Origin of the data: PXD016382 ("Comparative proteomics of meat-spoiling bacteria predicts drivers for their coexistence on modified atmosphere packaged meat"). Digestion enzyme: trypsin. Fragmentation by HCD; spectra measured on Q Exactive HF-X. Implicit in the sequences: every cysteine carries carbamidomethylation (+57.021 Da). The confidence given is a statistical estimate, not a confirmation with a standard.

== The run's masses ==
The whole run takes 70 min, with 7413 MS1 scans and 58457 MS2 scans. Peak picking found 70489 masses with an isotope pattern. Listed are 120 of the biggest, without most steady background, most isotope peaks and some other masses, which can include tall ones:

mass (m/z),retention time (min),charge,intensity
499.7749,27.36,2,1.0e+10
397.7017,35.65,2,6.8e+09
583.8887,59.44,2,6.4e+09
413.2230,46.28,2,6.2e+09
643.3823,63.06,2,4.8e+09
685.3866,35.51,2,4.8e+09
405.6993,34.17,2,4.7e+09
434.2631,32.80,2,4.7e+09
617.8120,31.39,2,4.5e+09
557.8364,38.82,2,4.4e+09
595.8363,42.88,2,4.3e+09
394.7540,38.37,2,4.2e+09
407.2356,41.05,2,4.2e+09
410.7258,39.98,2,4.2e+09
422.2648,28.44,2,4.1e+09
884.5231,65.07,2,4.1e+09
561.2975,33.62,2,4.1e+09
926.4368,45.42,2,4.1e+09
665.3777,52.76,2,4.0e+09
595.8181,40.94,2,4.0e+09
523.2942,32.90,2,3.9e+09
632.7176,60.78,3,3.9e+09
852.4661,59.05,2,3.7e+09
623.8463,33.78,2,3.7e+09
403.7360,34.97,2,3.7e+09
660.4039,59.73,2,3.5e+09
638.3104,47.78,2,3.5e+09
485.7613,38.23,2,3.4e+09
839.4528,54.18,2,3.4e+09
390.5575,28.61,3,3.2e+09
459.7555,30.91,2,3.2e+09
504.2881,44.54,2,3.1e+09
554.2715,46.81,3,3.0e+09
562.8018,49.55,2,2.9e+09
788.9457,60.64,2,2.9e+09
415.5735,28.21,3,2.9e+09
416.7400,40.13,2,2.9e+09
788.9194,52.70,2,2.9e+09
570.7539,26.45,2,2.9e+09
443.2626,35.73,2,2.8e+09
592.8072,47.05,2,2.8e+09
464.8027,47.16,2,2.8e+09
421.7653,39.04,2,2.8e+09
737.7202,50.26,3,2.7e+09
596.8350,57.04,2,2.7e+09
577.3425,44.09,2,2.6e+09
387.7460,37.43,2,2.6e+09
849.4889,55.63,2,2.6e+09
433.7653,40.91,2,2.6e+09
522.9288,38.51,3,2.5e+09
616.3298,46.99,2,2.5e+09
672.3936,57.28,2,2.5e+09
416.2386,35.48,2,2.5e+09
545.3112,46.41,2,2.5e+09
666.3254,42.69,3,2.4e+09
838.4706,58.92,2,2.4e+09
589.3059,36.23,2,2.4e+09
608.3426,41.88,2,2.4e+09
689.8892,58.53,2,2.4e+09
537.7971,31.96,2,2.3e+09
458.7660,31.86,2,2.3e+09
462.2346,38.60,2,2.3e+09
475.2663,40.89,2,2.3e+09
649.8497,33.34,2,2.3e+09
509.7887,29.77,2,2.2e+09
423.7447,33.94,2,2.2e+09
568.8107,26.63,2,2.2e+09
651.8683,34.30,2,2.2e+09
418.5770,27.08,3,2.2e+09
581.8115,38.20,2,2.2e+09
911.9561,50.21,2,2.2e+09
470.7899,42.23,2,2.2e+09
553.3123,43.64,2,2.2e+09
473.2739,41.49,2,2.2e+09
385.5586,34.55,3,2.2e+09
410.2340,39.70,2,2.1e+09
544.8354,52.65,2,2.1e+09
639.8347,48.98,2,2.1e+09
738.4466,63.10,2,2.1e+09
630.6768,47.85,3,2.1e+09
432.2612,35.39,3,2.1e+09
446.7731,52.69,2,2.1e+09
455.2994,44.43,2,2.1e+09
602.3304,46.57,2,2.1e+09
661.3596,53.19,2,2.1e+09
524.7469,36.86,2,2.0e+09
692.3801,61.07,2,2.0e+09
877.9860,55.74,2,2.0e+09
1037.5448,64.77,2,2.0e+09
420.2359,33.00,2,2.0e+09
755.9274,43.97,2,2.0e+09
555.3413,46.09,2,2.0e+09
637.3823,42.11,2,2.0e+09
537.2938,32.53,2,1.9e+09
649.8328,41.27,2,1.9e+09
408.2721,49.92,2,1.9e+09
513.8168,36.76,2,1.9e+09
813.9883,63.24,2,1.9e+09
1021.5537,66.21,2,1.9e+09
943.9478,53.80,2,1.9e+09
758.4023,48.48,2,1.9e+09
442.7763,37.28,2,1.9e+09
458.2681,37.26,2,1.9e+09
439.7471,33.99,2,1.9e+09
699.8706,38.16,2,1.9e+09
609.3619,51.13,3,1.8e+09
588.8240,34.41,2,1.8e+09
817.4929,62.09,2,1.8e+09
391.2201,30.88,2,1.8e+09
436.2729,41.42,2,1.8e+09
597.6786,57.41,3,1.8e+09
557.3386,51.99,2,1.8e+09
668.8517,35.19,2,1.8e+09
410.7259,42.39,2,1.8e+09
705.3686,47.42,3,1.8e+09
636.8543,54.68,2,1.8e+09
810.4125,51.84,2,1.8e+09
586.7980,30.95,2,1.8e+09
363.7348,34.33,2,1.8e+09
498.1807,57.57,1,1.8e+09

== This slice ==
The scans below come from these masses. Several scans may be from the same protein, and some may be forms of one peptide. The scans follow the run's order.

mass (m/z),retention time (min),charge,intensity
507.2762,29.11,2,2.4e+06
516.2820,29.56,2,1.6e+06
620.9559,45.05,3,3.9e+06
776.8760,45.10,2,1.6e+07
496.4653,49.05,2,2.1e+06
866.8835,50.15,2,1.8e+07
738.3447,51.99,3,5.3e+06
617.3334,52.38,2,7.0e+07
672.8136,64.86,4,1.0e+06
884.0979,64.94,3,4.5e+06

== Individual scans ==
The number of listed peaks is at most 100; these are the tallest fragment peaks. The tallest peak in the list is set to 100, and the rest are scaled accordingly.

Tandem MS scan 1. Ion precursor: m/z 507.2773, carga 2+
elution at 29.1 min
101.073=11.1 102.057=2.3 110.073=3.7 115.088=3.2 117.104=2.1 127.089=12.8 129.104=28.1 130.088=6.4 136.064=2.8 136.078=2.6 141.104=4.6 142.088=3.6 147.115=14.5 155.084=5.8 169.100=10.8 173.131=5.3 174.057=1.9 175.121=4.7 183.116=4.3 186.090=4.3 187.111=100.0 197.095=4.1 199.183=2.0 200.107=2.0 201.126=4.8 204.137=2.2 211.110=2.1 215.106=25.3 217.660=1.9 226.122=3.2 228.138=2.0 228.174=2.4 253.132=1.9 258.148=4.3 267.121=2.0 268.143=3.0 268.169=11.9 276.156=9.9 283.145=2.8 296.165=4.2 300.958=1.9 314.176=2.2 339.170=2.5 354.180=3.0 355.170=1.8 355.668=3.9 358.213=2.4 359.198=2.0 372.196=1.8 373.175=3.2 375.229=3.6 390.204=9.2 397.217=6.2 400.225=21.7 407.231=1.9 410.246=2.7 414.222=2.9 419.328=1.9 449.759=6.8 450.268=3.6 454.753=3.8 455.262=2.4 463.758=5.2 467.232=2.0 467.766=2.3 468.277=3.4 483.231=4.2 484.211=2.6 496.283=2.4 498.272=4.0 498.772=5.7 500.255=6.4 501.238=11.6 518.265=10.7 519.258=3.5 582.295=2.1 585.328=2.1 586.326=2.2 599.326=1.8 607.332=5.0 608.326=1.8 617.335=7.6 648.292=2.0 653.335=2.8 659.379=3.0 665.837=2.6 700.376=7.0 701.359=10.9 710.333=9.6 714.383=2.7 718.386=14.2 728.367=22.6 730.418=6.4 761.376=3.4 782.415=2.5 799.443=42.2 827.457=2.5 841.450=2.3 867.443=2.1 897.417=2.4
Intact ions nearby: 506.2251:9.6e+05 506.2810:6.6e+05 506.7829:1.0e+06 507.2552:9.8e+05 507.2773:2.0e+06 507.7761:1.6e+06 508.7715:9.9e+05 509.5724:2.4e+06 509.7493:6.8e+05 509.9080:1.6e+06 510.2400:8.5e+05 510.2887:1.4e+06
Leading candidate: DVVT[Dehydrated]VQNEK (low)
Matched peaks:
101.073 imm(Q)
102.057 imm(E)
129.104 y1-H2O
130.088 y1-NH3
147.115 y1
183.116 internal-VT[Dehydrated]
187.111 a2
197.095 b2-H2O
215.106 b2
228.138 internal-VQ
258.148 y2-H2O
276.156 y2
296.165 b3-H2O
314.176 b3
372.196 y3-H2O
373.175 y3-NH3
390.204 y3
397.217 b4
400.225 y7++
410.246 internal-VT[Dehydrated]VQ
449.759 y8++
496.283 b5
498.272 p-H2O++
500.255 y4-H2O
501.238 y4-NH3
518.265 y4
599.326 y5-H2O
617.335 y5
700.376 y6
782.415 y7-NH3
799.443 y7

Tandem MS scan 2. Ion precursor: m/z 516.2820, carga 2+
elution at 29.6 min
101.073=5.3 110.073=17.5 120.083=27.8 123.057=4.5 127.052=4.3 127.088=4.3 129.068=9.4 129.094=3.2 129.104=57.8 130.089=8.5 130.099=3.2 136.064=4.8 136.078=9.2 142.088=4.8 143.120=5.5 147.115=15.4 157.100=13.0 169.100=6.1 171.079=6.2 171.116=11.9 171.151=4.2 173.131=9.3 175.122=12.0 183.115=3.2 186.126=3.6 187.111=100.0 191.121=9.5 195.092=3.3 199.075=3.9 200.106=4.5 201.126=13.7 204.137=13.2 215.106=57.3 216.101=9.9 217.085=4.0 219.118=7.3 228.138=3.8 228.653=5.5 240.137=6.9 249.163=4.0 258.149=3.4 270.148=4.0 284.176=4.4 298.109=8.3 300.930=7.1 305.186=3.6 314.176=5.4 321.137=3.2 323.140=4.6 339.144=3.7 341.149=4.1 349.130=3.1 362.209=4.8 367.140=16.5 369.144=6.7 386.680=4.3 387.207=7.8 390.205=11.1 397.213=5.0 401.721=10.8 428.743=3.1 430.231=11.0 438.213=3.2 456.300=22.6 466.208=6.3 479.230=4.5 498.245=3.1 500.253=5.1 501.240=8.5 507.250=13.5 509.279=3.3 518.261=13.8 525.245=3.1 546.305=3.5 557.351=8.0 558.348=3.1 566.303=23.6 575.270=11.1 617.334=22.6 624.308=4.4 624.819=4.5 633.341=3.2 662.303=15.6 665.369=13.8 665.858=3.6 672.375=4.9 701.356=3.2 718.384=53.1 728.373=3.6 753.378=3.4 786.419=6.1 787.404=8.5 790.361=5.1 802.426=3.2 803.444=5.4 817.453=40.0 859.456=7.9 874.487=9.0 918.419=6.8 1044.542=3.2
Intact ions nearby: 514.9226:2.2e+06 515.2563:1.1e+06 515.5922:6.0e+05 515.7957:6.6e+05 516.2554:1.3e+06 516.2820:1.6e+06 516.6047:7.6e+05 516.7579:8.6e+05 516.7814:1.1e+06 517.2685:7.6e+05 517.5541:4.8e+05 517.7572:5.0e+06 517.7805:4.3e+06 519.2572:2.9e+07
Leading candidate: DVVTVQNEK (high)
Matched peaks:
101.073 imm(Q)
129.104 y1-H2O
130.089 y1-NH3
147.115 y1
187.111 a2
215.106 b2
258.149 y2-H2O
314.176 b3
390.205 y3
397.213 b4-H2O
500.253 y4-H2O
501.240 y4-NH3
518.261 y4
617.334 y5
701.356 y6-NH3
718.384 y6
817.453 y7

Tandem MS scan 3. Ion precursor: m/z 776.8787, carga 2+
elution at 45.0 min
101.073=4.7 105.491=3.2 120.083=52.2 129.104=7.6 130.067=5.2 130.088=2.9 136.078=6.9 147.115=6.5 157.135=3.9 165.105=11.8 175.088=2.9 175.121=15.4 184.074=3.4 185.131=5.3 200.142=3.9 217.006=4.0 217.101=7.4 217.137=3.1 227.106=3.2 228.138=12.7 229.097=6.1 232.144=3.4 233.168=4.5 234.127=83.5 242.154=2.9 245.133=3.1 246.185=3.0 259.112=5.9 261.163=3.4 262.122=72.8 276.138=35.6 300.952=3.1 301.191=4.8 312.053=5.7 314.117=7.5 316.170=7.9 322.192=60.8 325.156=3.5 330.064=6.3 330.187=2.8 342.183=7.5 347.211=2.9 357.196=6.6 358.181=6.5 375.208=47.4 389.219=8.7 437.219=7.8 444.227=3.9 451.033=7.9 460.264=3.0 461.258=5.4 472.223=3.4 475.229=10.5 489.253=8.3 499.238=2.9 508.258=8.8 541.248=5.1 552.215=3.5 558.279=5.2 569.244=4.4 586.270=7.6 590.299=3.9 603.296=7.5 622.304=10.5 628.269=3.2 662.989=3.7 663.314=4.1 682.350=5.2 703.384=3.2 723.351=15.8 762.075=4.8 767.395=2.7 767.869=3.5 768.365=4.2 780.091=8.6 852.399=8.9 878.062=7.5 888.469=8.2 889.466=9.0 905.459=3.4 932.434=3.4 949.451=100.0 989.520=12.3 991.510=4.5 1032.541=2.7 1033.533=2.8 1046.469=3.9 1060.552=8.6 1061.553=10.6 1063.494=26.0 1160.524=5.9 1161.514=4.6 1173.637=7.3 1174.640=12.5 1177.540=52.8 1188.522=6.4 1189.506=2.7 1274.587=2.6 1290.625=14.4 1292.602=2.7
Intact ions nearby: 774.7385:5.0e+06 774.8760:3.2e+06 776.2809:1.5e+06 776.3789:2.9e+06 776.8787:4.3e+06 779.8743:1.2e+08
Leading candidate: NFINNPETNADFR isolated at M+1 (fairly high)
Matched peaks:
120.083 imm(F)
175.121 y1
200.142 internal-IN-CO
227.106 internal-PE
228.138 internal-IN
229.097 internal-NN
233.168 internal-FI-CO
234.127 a2
261.163 internal-FI
262.122 b2
322.192 y2
342.183 internal-INN
347.211 a3
357.196 b3-H2O
358.181 b3-NH3
375.208 b3
437.219 y3
461.258 a4
472.223 b4-NH3
475.229 y8++
489.253 b4
508.258 y4
586.270 b5-NH3
603.296 b5
622.304 y5
628.269 internal-PETNAD
723.351 y6
852.399 y7
949.451 y8
1046.469 y9-NH3
1063.494 y9
1177.540 y10
1290.625 y11

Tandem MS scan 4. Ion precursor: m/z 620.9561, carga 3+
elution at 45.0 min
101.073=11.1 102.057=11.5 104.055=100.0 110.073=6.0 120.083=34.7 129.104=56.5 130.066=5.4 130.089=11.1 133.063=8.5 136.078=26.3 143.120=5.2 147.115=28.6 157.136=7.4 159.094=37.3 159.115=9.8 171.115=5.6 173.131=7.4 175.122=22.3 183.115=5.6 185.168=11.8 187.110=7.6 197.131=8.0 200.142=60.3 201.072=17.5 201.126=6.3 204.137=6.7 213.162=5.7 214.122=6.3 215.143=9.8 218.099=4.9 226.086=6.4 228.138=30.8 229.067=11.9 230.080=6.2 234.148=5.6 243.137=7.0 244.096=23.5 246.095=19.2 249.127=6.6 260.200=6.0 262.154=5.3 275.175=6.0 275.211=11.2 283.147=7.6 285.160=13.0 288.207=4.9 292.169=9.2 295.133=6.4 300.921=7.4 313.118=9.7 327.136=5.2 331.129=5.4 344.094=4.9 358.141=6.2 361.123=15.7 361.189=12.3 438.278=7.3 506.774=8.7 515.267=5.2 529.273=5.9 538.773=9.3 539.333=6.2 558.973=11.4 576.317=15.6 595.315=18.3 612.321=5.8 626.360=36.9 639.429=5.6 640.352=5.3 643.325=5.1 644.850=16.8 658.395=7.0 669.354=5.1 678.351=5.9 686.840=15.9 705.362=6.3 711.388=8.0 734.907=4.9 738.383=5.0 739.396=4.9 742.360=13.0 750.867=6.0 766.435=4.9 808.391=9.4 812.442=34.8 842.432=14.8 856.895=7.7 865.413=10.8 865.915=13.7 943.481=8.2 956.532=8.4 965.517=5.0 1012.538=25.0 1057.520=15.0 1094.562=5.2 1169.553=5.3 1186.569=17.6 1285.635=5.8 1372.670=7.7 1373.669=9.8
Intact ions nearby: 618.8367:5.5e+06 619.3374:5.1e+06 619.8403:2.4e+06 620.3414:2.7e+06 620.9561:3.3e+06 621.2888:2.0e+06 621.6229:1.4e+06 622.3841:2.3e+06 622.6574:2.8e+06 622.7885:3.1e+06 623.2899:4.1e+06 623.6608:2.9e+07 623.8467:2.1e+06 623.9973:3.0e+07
Leading candidate: MNDQSVENMWSTYKK (high)
Matched peaks:
101.073 imm(Q)
102.057 imm(E)
104.055 imm(M)
129.104 y1-H2O
130.089 y1-NH3
136.078 imm(Y)
147.115 y1
159.094 imm(W)
218.099 a2
229.067 b2-NH3
246.095 b2
275.211 y2
313.118 internal-DQS-H2O
331.129 internal-DQS
344.094 b3-NH3
358.141 internal-NDQ
361.123 b3
438.278 y3
529.273 y8++
539.333 y4
626.360 y5
643.325 y10++
686.840 y11++
742.360 y12-NH3++
750.867 y12++
808.391 y13++
812.442 y6
856.895 y14-NH3++
865.413 y14++
865.915 y14++ M+1
943.481 y7
1057.520 y8
1169.553 y9-NH3
1186.569 y9
1285.635 y10
1372.670 y11
1373.669 y11 M+1
Apparently also in the isolation window: NIGIMAHIDAGK, 2+, precursor 620.34. Ions: y2 204.137, b2 228.138, y3 275.175, b3 285.160, y6 640.352, y7 711.388, y8 842.432, y10 1012.538

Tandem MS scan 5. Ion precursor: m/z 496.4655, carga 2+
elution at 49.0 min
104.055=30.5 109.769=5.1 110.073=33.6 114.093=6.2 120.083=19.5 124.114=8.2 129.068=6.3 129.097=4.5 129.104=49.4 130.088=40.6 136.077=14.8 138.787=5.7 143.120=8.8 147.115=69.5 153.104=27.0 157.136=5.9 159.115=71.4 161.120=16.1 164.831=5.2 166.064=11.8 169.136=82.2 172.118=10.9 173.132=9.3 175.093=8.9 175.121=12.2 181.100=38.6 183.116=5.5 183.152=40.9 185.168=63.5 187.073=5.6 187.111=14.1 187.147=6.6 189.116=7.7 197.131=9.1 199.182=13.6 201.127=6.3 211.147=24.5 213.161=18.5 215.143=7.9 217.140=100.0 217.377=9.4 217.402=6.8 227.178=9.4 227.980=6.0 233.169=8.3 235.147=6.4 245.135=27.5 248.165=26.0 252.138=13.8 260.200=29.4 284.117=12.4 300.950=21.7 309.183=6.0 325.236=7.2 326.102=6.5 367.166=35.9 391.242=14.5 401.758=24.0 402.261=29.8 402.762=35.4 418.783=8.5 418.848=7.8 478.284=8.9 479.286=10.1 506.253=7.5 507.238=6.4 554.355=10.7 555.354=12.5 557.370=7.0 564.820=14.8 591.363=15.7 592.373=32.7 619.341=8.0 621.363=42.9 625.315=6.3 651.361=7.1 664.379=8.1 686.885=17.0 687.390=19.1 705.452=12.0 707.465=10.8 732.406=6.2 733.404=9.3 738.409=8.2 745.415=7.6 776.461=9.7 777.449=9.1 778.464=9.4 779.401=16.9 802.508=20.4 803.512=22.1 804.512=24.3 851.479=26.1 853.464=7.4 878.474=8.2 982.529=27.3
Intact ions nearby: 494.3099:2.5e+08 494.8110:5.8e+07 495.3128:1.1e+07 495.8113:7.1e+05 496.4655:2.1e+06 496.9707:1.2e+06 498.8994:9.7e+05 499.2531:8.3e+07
Leading candidate: no peptide assigned

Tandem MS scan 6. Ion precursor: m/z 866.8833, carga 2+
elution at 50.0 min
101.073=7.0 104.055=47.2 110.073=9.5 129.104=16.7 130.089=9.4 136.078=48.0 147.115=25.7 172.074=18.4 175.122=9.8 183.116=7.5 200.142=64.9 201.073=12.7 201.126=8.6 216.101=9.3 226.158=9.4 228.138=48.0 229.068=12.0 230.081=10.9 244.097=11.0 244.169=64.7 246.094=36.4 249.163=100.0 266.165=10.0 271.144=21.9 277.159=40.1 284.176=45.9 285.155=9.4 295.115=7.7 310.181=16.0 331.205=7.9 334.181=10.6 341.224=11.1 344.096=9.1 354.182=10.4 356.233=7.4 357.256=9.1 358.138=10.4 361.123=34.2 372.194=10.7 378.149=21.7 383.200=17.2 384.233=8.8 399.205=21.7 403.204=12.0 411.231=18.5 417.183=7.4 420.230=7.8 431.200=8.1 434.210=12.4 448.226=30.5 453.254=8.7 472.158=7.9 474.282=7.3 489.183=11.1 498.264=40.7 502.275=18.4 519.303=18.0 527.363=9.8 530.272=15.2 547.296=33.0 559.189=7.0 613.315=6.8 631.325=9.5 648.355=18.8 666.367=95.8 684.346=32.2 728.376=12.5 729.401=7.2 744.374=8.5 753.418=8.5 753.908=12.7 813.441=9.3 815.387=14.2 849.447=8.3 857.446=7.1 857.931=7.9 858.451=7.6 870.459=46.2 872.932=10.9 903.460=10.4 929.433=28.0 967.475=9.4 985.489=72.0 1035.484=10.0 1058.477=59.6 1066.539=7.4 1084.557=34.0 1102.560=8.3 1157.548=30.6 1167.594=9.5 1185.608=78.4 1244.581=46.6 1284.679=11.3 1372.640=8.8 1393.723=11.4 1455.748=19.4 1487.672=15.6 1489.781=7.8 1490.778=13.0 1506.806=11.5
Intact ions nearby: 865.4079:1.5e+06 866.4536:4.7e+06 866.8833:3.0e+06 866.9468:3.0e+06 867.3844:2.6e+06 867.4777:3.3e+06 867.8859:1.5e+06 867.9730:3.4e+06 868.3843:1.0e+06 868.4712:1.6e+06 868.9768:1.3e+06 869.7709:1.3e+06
Compared with scan 4, the neutral mass is about 128.09 Da lighter. Recurring here: that scan's b2, b3 and y1. Moved by the same mass: scan 4's y3 to 310.181 (y2 here), y4 to 411.231 (y3 here), y5 to 498.264 (y4 here), y6 to 684.346 (y5 here), y7 to 815.387 (y6 here).
Leading candidate: MNDQSVENMWSTYK (high)
Matched peaks:
101.073 imm(Q)
104.055 imm(M)
129.104 y1-H2O
130.089 y1-NH3
136.078 imm(Y)
147.115 y1
229.068 b2-NH3
246.094 b2
310.181 y2
344.096 b3-NH3
361.123 b3
411.231 y3
472.158 b4-NH3
489.183 b4
498.264 y4
559.189 b5-NH3
684.346 y5
815.387 y6
929.433 y7
1058.477 y8
1157.548 y9
1244.581 y10
1372.640 y11
1487.672 y12
Apparently also in the isolation window: NILDEENAAHVGIIPK, 2+, precursor 866.98. Ions: b2 228.138, y2 244.169, b3 341.224, y3 357.256, y5 527.363, b14 1489.781

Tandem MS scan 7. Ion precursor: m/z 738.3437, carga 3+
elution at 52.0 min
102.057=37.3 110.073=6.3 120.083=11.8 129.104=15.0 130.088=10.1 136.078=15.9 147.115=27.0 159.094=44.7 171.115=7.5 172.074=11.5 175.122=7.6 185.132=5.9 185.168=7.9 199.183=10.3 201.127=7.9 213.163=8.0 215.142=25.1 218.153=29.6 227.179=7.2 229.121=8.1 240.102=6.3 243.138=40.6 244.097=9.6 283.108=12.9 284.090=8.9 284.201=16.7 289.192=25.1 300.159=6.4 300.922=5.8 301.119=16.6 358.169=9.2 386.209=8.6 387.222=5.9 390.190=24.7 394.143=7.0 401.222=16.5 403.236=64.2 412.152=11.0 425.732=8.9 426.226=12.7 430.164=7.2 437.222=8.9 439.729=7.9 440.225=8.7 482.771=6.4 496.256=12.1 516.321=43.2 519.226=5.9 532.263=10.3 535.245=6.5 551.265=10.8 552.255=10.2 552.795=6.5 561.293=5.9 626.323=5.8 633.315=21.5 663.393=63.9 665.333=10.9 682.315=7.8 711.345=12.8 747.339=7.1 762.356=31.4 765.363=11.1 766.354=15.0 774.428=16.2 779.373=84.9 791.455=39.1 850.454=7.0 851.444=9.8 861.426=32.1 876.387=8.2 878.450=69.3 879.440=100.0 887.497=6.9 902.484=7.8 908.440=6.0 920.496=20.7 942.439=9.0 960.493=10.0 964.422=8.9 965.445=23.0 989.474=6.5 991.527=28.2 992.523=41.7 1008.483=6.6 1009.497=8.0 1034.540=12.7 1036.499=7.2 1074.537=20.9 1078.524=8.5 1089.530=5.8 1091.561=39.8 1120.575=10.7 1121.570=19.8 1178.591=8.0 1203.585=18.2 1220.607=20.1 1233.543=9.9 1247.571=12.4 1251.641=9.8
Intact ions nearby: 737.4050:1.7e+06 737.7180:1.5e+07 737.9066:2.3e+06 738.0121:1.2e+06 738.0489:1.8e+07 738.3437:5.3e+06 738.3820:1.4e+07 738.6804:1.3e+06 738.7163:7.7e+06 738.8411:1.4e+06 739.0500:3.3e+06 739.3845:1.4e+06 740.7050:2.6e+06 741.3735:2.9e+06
Leading candidate: KDNPSIGDDYAAWPFGDSEK isolated at M+1 (fairly high)
Matched peaks:
102.057 imm(E)
120.083 imm(F)
129.104 y1-H2O
130.088 y1-NH3
136.078 imm(Y)
147.115 y1
159.094 imm(W)
390.190 y7++
437.222 b4-H2O
535.245 y5
682.315 y6
779.373 y7
942.439 b9
965.445 y8
1036.499 y9
1089.530 y10-H2O
1247.571 b12

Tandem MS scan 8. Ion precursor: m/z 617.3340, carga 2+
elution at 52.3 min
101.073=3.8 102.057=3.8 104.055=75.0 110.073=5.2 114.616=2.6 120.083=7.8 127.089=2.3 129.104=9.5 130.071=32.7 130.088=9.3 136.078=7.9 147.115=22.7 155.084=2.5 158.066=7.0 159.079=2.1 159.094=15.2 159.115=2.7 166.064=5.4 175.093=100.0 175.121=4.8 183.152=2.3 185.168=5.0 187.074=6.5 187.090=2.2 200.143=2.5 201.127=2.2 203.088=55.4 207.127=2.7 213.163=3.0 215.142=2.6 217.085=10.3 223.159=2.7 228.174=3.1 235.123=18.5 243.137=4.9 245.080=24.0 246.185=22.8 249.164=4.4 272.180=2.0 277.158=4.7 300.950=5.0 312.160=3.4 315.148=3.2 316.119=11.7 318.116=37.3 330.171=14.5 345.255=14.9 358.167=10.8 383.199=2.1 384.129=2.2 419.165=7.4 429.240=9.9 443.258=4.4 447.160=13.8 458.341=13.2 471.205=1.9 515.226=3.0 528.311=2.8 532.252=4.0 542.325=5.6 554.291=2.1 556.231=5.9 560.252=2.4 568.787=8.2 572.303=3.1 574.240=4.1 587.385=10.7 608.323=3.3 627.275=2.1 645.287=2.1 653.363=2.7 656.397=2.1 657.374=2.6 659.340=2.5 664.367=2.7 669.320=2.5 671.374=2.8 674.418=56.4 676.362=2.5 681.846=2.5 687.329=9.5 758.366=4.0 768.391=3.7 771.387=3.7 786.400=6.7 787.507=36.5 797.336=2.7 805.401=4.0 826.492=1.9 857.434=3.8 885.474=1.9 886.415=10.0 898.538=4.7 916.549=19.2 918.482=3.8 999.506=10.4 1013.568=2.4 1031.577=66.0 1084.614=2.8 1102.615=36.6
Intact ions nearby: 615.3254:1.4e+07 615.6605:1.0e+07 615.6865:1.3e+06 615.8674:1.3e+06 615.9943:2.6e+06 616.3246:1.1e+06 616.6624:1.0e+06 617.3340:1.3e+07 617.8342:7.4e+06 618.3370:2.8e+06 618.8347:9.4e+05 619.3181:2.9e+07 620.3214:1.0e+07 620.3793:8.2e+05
Leading candidate: MADELSELVVK (high)
Matched peaks:
102.057 imm(E)
104.055 imm(M)
129.104 y1-H2O
130.088 y1-NH3
147.115 y1
159.079 internal-AD-CO
175.093 a2
185.168 internal-LV-CO
187.074 internal-AD
201.127 internal-LS
203.088 b2
213.163 internal-LV
215.142 internal-EL-CO
217.085 internal-SE
228.174 y2-H2O
243.137 internal-EL
245.080 internal-DE
246.185 y2
312.160 internal-ELS-H2O
316.119 internal-ADE
318.116 b3
330.171 internal-ELS
345.255 y3
358.167 internal-DEL
419.165 a4
429.240 internal-SELV
443.258 internal-LSEL
447.160 b4
458.341 y4
532.252 a5
560.252 b5
587.385 y5
608.323 p-H2O++
674.418 y6
787.507 y7
898.538 y8-H2O
916.549 y8
1013.568 y9-H2O
1031.577 y9
1084.614 y10-H2O
1102.615 y10

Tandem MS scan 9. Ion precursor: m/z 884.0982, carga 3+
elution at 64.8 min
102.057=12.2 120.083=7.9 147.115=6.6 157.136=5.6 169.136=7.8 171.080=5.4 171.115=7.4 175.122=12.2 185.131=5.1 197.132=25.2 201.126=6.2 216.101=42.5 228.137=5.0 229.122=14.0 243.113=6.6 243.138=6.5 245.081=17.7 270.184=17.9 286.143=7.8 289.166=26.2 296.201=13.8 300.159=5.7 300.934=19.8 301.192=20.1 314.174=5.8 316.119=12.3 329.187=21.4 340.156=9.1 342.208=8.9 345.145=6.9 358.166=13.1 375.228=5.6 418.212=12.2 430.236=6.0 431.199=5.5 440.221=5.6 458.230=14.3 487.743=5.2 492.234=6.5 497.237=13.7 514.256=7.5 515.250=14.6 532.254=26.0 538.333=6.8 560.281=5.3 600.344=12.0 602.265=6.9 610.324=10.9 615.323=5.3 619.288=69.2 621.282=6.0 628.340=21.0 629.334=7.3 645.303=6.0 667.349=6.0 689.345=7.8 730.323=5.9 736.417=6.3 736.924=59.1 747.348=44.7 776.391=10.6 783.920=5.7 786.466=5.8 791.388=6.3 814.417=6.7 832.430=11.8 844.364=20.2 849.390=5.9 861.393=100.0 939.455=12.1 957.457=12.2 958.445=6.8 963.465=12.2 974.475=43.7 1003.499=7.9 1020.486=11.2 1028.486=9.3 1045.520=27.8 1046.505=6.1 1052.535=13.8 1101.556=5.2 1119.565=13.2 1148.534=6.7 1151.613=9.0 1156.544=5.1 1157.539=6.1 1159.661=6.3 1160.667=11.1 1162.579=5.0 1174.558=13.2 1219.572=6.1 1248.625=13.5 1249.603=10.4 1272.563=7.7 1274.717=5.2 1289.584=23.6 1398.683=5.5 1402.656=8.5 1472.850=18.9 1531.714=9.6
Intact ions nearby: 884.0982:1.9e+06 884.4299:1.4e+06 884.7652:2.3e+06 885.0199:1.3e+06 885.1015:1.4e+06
Leading candidate: SGAIEGLGFMGVELDEALNQSNENR (high)
Matched peaks:
102.057 imm(E)
120.083 imm(F)
157.136 internal-AI-CO
171.115 internal-GL
175.122 y1
185.131 internal-AI
201.126 internal-VE-CO
216.101 b3
228.137 internal-LN
229.122 internal-VE
243.113 internal-NQ
243.138 internal-IE
245.081 internal-DE
286.143 internal-GVE
289.166 y2
300.159 internal-IEG
301.192 a4
314.174 internal-AIE
316.119 internal-DEA
329.187 b4
340.156 internal-ELD-H2O
342.208 internal-VEL
358.166 internal-ELD
418.212 y3
430.236 a5
431.199 y7++
440.221 b5-H2O
458.230 b5
487.743 y8++
497.237 b6-H2O
514.256 y9-H2O++
515.250 b6
532.254 y4
600.344 a7
602.265 y5-NH3
610.324 b7-H2O
619.288 y5
628.340 b7
645.303 y11++
667.349 b8-H2O
730.323 y6-NH3
747.348 y6
814.417 b9-H2O
832.430 b9
844.364 y7-NH3
861.393 y7
957.457 y8-NH3
963.465 b10
974.475 y8
1020.486 b11
1028.486 y9-NH3
1045.520 y9
1101.556 b12-H2O
1119.565 b12
1156.544 y10-H2O
1157.539 y10-NH3
1174.558 y10
1248.625 b13
1272.563 y11-NH3
1289.584 y11
1402.656 y12
1531.714 y13

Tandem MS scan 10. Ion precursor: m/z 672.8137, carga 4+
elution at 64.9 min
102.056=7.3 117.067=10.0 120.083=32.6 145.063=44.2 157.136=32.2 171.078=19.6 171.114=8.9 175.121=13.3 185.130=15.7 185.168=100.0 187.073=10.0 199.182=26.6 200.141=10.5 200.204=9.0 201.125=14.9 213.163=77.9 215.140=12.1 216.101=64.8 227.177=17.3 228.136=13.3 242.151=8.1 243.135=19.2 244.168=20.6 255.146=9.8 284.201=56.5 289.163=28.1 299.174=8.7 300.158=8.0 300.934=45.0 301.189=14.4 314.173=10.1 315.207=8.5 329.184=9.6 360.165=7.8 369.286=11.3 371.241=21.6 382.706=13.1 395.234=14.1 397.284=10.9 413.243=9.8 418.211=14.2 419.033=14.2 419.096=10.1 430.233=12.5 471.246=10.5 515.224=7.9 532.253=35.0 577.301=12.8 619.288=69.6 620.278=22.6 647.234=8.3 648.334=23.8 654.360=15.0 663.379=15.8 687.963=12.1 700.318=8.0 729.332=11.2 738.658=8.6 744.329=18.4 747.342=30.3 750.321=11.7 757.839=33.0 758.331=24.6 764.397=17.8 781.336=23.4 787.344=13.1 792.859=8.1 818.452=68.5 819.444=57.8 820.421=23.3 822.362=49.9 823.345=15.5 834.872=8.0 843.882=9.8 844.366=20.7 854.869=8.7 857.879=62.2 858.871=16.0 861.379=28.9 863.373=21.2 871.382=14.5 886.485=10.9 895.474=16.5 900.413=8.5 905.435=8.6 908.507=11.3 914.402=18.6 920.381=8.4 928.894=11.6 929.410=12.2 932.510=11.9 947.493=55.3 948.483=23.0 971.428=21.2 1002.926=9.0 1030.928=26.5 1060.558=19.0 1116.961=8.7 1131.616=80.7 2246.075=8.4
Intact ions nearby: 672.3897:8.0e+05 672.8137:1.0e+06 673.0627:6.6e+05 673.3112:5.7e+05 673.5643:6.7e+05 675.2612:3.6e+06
Relative to scan 9, the neutral mass is about 37.95 Da heavier. The peaks in common include that scan's b4, y1, y2, y3, y4, y5, y6 and y7.
Leading candidate: SGAIEGLGFMGVELDEALNQSNENR, carrying a calcium ion in place of two protons (+37.947 Da) at an undetermined site (fairly high)
Matched peaks:
102.056 imm(E)
117.067 a2
120.083 imm(F)
145.063 b2
175.121 y1
216.101 b3
228.136 internal-GLG
242.151 internal-GAI
289.163 y2
299.174 internal-ALN
300.158 internal-IEG
301.189 a4
314.173 internal-AIE
329.184 b4
413.243 internal-IEGL
418.211 y3
515.224 y4-NH3
532.253 y4
619.288 y5
729.332 y6-H2O
747.342 y6
834.872 y14++
844.366 y7-NH3
854.869 y15-NH3++
861.379 y7
863.373 y15++
920.381 y16-NH3++
928.894 y16++
1030.928 y18++

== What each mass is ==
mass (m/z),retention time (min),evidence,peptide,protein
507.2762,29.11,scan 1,DVVT[Dehydrated]VQNEK (uncertain),"ackA, if the peptide is right"
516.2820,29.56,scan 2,DVVTVQNEK,ackA
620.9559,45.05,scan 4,MNDQSVENMWSTYKK,ASCH domain-containing protein (A0A1D2KMH0)
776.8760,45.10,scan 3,NFINNPETNADFR isolated at M+1,Peptide ABC transporter substrate-binding protein (A0A1D2LUF9)
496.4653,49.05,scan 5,unknown,-
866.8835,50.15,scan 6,MNDQSVENMWSTYK,ASCH domain-containing protein (A0A1D2KMH0)
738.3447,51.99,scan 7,KDNPSIGDDYAAWPFGDSEK isolated at M+1,ASCH domain-containing protein (A0A1D2KMH0)
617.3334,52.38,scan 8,MADELSELVVK,ASCH domain-containing protein (A0A1D2KMH0)
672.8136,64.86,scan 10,"SGAIEGLGFMGVELDEALNQSNENR plus a calcium ion in place of two protons (+37.947 Da), site not determined",ackA
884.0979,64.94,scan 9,SGAIEGLGFMGVELDEALNQSNENR,ackA

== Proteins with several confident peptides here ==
- Scans 2, 9 and 10: 2 peptides of Acetate kinase (ackA, A0A1D2LLN0). These scans cover residues 340-364 and 393-401 of its 401 residues. Scan 1 may belong here too.
- Scans 4, 6, 7 and 8: 4 peptides of ASCH domain-containing protein (BTBSAS_40109, A0A1D2KMH0). These scans cover residues 1-45 of its 150 residues.